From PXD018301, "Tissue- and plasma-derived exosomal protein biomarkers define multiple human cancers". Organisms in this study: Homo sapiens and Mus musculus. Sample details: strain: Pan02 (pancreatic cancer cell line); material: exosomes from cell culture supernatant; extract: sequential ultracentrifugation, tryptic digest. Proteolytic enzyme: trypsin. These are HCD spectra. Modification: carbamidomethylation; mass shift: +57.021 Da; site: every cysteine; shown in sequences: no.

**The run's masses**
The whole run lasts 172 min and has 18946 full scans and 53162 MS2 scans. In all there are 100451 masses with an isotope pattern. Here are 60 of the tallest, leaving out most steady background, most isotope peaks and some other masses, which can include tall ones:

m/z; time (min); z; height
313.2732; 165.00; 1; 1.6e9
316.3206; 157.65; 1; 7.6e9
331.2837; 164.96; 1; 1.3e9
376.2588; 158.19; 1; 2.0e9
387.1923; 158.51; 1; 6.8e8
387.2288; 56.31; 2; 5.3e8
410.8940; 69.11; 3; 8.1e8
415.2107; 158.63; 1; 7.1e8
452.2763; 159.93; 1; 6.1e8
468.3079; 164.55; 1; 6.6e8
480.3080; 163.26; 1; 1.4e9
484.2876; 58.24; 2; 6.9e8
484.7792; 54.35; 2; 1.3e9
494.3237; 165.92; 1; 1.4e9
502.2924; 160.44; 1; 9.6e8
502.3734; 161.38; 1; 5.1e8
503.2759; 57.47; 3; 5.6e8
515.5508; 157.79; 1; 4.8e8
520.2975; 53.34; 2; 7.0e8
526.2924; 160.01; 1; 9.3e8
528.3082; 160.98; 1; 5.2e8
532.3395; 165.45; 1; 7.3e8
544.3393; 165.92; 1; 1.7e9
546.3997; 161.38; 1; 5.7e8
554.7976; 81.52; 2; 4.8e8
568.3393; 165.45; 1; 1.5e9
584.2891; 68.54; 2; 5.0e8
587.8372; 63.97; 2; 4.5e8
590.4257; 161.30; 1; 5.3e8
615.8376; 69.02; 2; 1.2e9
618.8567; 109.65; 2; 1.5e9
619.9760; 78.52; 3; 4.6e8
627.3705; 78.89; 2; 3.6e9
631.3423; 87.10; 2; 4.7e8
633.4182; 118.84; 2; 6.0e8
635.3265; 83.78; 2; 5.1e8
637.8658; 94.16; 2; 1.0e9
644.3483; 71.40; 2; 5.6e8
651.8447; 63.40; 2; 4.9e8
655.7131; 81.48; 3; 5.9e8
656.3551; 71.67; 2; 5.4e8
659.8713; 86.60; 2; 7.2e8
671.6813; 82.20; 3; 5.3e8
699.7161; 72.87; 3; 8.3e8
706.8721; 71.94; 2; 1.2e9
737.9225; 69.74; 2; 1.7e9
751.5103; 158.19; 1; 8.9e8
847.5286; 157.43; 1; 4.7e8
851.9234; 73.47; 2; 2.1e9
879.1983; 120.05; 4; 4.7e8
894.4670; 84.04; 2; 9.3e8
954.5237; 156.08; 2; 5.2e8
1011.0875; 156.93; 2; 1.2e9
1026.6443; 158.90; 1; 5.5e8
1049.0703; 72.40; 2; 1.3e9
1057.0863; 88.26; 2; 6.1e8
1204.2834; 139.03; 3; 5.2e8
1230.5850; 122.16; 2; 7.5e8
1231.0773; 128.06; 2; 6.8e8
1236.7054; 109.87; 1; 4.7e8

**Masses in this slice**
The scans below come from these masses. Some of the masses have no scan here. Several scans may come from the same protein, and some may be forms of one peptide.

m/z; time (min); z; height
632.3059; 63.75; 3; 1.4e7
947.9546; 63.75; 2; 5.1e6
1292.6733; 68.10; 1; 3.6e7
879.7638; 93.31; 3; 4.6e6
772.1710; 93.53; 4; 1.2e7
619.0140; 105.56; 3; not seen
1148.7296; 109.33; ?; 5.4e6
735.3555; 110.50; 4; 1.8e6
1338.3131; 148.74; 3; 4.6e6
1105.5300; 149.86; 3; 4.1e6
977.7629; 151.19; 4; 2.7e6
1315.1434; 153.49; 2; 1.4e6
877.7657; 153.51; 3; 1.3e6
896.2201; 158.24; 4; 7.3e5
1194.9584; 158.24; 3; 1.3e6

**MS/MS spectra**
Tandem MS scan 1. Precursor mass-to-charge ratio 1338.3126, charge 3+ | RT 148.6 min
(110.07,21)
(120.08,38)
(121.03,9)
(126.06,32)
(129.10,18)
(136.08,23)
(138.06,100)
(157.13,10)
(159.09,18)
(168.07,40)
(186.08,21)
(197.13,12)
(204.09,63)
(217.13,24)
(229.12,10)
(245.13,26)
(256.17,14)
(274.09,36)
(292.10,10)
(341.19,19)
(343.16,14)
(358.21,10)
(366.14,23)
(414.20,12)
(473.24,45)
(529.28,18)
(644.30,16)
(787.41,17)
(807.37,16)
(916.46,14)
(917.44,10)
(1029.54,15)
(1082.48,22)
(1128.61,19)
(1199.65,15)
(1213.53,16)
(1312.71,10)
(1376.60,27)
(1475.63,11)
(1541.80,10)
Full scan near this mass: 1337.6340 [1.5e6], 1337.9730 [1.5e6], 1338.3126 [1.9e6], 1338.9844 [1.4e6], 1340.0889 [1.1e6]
Best match: AAICSGKVEIVAINDPFIDLNYMVYMFQYDSTHGK as its M+3 isotope
Estimated probability: 85%
Lower-ranked matches: another sequence or form (confidence 15%)
Source protein: Glyceraldehyde-3-phosphate dehydrogenase (Gapdh, P16858)
Peak identities:
ion	m/z
imm(H)	110.07
imm(F)	120.08
y1-H2O	129.10
imm(Y)	136.08
b3	256.17
y3	341.19
int IND	343.16
int PFI	358.21
int AIND	414.20
int DPFI	473.24
y5	529.28
y6	644.30
b8	787.41
y7	807.37
b9	916.46
b10	1029.54
y9	1082.48
b11	1128.61
b12	1199.65
y10	1213.53
b13	1312.71
y11	1376.60
b15	1541.80

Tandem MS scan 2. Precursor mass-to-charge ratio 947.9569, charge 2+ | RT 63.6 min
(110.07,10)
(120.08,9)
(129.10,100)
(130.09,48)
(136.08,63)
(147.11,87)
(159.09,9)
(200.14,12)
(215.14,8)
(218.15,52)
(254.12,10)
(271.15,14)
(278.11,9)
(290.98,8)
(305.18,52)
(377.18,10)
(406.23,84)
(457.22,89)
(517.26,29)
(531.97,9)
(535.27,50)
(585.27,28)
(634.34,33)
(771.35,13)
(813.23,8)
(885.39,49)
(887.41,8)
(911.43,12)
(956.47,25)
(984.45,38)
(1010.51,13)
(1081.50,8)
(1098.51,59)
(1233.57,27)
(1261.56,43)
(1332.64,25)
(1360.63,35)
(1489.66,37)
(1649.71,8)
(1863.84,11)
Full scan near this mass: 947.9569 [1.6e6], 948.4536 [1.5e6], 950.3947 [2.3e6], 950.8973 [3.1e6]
Best match: NRADQWNVNYVETSAK
Estimated probability: 99%
Source protein: Ras-related protein Ral-A (Rala, P63321)
Peak identities:
ion	m/z
y1-H2O	129.10
y1-NH3	130.09
imm(Y)	136.08
y1	147.11
imm(W)	159.09
y2-H2O	200.14
y2	218.15
b2-NH3	254.12
b2	271.15
int NY	278.11
y3	305.18
int VNY	377.18
y4	406.23
b4	457.22
y5-H2O	517.26
y5	535.27
b5	585.27
y6	634.34
b6	771.35
b7	885.39
y8	911.43
a8	956.47
b8	984.45
y9	1010.51
b9	1098.51
a10	1233.57
b10	1261.56
a11	1332.64
b11	1360.63
b12	1489.66

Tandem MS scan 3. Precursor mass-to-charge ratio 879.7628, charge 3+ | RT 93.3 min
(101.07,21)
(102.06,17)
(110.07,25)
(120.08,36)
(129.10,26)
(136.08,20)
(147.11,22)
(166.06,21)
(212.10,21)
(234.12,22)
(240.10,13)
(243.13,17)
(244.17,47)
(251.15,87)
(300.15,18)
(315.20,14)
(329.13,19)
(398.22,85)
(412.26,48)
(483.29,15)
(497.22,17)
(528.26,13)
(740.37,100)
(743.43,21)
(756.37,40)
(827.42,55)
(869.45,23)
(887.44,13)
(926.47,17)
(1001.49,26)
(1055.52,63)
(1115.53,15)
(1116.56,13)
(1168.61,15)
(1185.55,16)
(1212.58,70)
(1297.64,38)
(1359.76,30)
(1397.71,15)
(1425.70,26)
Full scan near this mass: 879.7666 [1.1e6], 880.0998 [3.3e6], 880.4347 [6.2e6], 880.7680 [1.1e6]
Best match: PREPFELGELEQPNGGFPCAPAPK
Estimated probability: 99%
Source protein: Endophilin-A2 (Sh3gl1, Q62419)
Peak identities:
ion	m/z
imm(Q)	101.07
imm(E)	102.06
imm(F)	120.08
y1-H2O	129.10
y1	147.11
int PN	212.10
int EL	243.13
y2	244.17
int ELG	300.15
y3	315.20
int PCA	329.13
y4	412.26
y5	483.29
int PCAPA	497.22
b9^2	528.26
y7	740.37
b6	756.37
b7	869.45
y8	887.44
b8	926.47
y10	1001.49
b9	1055.52
y11	1115.53
b10	1168.61
y12	1212.58
b11	1297.64
a12	1397.71
b12	1425.70

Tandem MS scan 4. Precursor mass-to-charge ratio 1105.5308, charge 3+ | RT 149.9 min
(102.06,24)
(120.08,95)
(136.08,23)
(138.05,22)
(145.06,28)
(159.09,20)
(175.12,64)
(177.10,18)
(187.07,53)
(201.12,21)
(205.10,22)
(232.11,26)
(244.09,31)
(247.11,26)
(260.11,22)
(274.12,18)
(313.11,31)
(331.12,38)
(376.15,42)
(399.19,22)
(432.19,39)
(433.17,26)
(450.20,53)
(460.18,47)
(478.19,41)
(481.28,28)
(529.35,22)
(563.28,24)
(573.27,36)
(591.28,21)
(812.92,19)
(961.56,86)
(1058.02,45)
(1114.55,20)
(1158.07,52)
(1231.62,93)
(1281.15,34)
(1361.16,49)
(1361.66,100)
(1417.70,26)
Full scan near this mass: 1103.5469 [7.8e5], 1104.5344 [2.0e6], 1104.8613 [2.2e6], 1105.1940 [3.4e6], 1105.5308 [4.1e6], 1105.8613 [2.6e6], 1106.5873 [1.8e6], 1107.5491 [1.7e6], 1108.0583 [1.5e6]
Best match: SGEGFLCVFSITEMESFAATADFREQILR as its M+3 isotope
Estimated probability: 90%
Source protein: Ras-related protein Ral-A (Rala, P63321)
Peak identities:
ion	m/z
imm(E)	102.06
imm(F)	120.08
b2	145.06
y1	175.12
int GF-CO	177.10
int GE	187.07
int SI	201.12
int GF	205.10
int CV-CO	232.11
int GEG	244.09
int CV	260.11
int LC	274.12
b4-H2O	313.11
b4	331.12
a5	450.20
b5-H2O	460.18
b5	478.19
y7^2	481.28
y4	529.35
a6	563.28
b6-H2O	573.27
b6	591.28
y14^2	812.92
y7	961.56
y18^2	1058.02
y19^2	1114.55
y20^2	1158.07
y21^2	1231.62
y22^2	1281.15
y23^2	1361.16
y23^2 13C	1361.66
y24^2	1417.70

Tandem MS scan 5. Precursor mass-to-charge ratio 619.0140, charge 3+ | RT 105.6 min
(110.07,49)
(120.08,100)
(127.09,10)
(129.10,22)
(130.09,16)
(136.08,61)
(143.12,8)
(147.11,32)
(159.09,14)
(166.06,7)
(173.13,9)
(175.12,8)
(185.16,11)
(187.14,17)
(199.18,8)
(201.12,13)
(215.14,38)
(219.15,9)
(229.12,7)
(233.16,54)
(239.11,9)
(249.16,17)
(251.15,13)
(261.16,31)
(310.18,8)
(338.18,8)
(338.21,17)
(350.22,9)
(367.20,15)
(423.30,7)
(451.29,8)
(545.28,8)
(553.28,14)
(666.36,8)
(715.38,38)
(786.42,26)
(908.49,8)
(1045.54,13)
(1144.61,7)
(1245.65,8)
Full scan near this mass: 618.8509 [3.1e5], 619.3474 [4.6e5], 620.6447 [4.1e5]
Best match: LFVIHTVHELLWGYK
Estimated probability: 99%
Source protein: Lysosome membrane protein 2 (Scarb2, O35114)
Peak identities:
ion	m/z
imm(H)	110.07
imm(F)	120.08
y1-H2O	129.10
y1-NH3	130.09
imm(Y)	136.08
y1	147.11
imm(W)	159.09
int TV-CO	173.13
int TV	201.12
a2	233.16
int HT	239.11
int IH	251.15
b2	261.16
y2	310.18
int VIH	350.22
y3	367.20
y4	553.28
y5	666.36
y7	908.49
y8	1045.54
y9	1144.61
y10	1245.65

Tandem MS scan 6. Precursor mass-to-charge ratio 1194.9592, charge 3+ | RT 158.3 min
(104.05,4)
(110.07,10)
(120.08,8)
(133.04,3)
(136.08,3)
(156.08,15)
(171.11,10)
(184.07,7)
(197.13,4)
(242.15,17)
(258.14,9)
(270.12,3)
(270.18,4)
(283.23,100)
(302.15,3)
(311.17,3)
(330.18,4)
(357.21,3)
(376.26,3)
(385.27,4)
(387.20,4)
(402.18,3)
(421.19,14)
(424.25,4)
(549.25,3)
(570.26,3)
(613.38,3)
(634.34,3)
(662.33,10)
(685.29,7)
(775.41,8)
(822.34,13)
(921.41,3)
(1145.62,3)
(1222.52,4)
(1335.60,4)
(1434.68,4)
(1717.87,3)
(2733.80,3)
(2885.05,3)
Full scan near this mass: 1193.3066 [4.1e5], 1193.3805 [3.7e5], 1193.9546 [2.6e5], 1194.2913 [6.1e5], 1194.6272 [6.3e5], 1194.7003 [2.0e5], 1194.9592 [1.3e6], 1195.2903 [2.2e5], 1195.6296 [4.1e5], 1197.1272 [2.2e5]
Best match: IGALCFLLSGIVVMIGSMGLIVLDWVHDASAAGGH as its M+3 isotope
Estimated probability: 90%
Source protein: Sodium-coupled neutral amino acid symporter 2 (Slc38a2, Q8CFE6)
Peak identities:
ion	m/z
imm(M)	104.05
imm(H)	110.07
imm(F)	120.08
imm(C(cam))	133.04
y1	156.08
b2	171.11
b3	242.15
int LSG	258.14
y3	270.12
int GIV	270.18
int MIG	302.15
int VVM	330.18
int SGIV	357.21
int GALC	402.18
int LCF	421.19
y7	570.26
a6	634.34
b6	662.33
y8	685.29
b7	775.41
y9	822.34
y10	921.41
b11	1145.62
y12	1222.52
y13	1335.60
y14	1434.68
y17	1717.87

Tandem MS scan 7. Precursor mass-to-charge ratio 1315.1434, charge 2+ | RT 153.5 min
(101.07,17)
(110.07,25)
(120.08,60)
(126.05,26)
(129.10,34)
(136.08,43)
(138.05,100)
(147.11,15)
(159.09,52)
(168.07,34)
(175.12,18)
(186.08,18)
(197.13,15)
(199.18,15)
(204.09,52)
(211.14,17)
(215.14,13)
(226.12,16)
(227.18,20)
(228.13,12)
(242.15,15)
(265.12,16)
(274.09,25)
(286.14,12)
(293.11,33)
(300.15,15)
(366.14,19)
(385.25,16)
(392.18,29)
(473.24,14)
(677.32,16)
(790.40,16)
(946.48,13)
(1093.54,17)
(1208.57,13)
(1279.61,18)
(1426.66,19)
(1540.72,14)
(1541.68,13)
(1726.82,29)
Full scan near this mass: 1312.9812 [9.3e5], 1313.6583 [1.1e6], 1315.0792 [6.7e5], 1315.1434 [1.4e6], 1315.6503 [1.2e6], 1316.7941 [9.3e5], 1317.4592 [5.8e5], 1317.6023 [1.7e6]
Best match: EYVVGELIWNFADFMTNQSPLR
Estimated probability: 99%
Source protein: Beta-glucuronidase (Gusb, P12265)
Peak identities:
ion	m/z
imm(Q)	101.07
imm(F)	120.08
imm(Y)	136.08
imm(W)	159.09
y1	175.12
int LI-CO	199.18
int PL	211.14
int LI	227.18
a2	265.12
int VGE	286.14
b2	293.11
int GEL	300.15
y3	385.25
b3	392.18
b4-H2O	473.24
b6	677.32
b7	790.40
y8	946.48
y9	1093.54
y10	1208.57
y11	1279.61
y12	1426.66
y13	1540.72
y14	1726.82

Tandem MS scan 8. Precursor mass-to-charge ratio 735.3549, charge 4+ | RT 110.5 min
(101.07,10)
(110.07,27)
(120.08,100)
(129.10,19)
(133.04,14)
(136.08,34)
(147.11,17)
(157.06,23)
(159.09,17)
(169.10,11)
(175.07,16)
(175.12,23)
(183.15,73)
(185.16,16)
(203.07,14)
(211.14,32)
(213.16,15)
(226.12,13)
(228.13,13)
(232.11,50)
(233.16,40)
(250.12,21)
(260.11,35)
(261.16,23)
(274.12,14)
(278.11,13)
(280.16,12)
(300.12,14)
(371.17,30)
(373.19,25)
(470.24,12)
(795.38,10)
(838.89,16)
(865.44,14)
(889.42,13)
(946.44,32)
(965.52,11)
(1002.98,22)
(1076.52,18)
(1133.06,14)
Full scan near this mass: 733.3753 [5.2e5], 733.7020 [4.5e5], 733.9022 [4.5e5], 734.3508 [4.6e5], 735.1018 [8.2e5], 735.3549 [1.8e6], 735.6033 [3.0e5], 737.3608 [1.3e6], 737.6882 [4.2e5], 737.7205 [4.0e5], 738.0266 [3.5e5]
Best match: SDPLCVLFLNTSGHQWYEVERTER as its M+2 isotope
Estimated probability: 90%
Source protein: Copine-3 (Cpne3, Q8BT60)
Peak identities:
ion	m/z
imm(Q)	101.07
imm(H)	110.07
imm(F)	120.08
imm(C(cam))	133.04
imm(Y)	136.08
imm(W)	159.09
a2	175.07
y1	175.12
int PL-CO	183.15
int VL-CO	185.16
b2	203.07
int PL	211.14
int VL	213.16
int LN	228.13
int CV-CO	232.11
int LF-CO	233.16
int CV	260.11
int LF	261.16
int LC	274.12
b3	300.12
int PLC	371.17
int LCV	373.19
int PLCV	470.24
y12^2	795.38
y13^2	838.89
y14^2	889.42
y15^2	946.44
y16^2	1002.98
y17^2	1076.52
y18^2	1133.06

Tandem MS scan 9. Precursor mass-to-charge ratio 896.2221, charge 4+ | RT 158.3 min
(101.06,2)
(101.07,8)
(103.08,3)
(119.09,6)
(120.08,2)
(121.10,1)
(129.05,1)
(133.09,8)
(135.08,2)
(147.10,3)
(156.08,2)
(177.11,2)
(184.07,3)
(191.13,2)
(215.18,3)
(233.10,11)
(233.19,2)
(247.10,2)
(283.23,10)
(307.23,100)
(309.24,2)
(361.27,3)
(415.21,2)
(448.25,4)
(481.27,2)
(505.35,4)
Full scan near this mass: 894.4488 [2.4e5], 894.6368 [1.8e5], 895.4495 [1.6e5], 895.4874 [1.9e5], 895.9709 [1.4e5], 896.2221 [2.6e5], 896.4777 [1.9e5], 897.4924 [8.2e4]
Best match: unidentified

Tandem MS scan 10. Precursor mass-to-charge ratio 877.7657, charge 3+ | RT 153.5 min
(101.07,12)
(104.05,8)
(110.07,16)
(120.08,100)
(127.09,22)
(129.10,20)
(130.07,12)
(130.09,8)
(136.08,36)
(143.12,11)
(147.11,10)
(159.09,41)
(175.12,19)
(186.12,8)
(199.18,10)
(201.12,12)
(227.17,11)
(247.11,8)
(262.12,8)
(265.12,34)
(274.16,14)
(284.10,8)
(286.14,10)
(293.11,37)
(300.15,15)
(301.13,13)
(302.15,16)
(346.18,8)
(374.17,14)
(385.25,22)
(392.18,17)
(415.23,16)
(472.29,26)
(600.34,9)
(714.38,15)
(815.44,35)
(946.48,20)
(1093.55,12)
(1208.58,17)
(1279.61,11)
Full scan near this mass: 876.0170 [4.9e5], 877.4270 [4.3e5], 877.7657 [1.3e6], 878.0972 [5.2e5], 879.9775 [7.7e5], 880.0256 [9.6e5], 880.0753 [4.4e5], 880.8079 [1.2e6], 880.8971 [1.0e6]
Best match: EYVVGELIWNFADFMTNQSPLR as its M+2 isotope
Estimated probability: 98%
Source protein: Beta-glucuronidase (Gusb, P12265)
Peak identities:
ion	m/z
imm(Q)	101.07
imm(M)	104.05
imm(F)	120.08
imm(Y)	136.08
imm(W)	159.09
y1	175.12
int LI-CO	199.18
int LI	227.17
int NF	262.12
a2	265.12
int VGE	286.14
b2	293.11
int GEL	300.15
int WN	301.13
b3-H2O	374.17
y3	385.25
b3	392.18
y4	472.29
y5	600.34
y6	714.38
y7	815.44
y8	946.48
y9	1093.55
y10	1208.58
y11	1279.61

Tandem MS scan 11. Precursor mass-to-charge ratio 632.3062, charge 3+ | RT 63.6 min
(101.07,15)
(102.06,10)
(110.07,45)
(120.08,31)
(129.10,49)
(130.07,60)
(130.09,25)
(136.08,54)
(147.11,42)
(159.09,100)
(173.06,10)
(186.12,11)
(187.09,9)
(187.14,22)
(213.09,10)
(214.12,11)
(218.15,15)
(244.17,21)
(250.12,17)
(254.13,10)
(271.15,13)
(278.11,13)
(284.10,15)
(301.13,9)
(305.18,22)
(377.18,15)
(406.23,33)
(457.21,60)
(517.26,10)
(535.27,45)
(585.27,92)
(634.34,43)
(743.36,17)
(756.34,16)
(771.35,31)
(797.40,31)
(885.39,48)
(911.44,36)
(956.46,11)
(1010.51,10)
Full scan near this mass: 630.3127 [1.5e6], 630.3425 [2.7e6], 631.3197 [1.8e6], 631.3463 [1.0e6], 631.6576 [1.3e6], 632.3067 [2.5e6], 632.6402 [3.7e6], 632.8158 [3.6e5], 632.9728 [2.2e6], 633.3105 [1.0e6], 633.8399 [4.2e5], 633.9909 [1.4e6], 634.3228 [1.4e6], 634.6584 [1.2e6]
The same neutral mass as scan 2, in a different charge state and at about the same time. Recurring here: scan 2's y1, y2, y3, y4, y5, y6, y8 and y9.
Best match: NRADQWNVNYVETSAK
Estimated probability: 99%
Source protein: Ras-related protein Ral-A (Rala, P63321)
Peak identities:
ion	m/z
imm(Q)	101.07
imm(E)	102.06
y1-H2O	129.10
y1-NH3	130.09
imm(Y)	136.08
y1	147.11
imm(W)	159.09
int NV-CO	186.12
int NV	214.12
y2	218.15
int NY-CO	250.12
b2-NH3	254.13
b2	271.15
int NY	278.11
int WN	301.13
y3	305.18
int VNY	377.18
y4	406.23
b4	457.21
y5-H2O	517.26
y5	535.27
b5	585.27
y6	634.34
a6	743.36
b6	771.35
y7	797.40
b7	885.39
y8	911.44
y9	1010.51

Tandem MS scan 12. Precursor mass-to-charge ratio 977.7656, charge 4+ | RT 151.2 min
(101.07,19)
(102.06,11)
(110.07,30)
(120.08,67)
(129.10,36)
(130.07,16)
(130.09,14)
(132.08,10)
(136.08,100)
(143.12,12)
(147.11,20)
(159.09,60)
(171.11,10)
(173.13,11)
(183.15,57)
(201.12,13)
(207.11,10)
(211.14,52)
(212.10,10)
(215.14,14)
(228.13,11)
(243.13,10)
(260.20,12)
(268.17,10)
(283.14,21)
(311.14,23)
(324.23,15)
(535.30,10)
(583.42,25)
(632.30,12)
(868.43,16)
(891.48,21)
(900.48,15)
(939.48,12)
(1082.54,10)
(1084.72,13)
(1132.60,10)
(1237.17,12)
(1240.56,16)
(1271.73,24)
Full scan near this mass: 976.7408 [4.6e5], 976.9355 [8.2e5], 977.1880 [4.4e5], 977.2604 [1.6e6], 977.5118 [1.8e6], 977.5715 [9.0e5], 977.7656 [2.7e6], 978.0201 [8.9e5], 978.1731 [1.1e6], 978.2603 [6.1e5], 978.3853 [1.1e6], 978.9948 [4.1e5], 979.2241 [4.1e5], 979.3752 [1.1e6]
Best match: YFIFNSQTVYAVPILTFSFVCHPAVLPIYEELK as its M+2 isotope
Estimated probability: 60%
Lower-ranked matches: another sequence or form (confidence 40%)
Source protein: Sodium-coupled neutral amino acid symporter 2 (Slc38a2, Q8CFE6), if the peptide is right
Peak identities:
ion	m/z
imm(Q)	101.07
imm(E)	102.06
imm(H)	110.07
imm(F)	120.08
y1-H2O	129.10
y1-NH3	130.09
imm(Y)	136.08
int AV-CO	143.12
y1	147.11
int AV	171.11
int TV-CO	173.13
int PI-CO	183.15
int TV	201.12
int PI	211.14
int LT	215.14
int EL	243.13
y2	260.20
int AVP	268.17
a2	283.14
b2	311.14
int PIL	324.23
int PIYEE	632.30
y7	891.48
b9-H2O	1082.54
y21^2	1237.17
y11	1271.73

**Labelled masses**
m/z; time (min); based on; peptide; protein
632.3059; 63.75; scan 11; NRADQWNVNYVETSAK; Rala
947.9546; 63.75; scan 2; NRADQWNVNYVETSAK; Rala
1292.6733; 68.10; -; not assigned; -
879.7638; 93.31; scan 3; PREPFELGELEQPNGGFPCAPAPK; Sh3gl1
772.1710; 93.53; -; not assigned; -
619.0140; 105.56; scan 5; LFVIHTVHELLWGYK; Scarb2
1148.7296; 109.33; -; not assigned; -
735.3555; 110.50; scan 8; SDPLCVLFLNTSGHQWYEVERTER as its M+2 isotope; Cpne3
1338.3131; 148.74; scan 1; AAICSGKVEIVAINDPFIDLNYMVYMFQYDSTHGK as its M+3 isotope; Gapdh
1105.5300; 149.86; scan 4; SGEGFLCVFSITEMESFAATADFREQILR as its M+3 isotope; Rala
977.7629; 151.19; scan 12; YFIFNSQTVYAVPILTFSFVCHPAVLPIYEELK as its M+2 isotope (uncertain); Slc38a2, if the peptide is right
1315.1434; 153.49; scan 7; EYVVGELIWNFADFMTNQSPLR; Gusb
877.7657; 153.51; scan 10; EYVVGELIWNFADFMTNQSPLR as its M+2 isotope; Gusb
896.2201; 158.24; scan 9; not assigned; -
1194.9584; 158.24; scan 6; IGALCFLLSGIVVMIGSMGLIVLDWVHDASAAGGH as its M+3 isotope; Slc38a2

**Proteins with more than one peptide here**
- Scans 2, 4 and 11: 2 peptides of Ras-related protein Ral-A (Rala, P63321). These scans cover residues 85-113 and 144-159 of its 206 residues.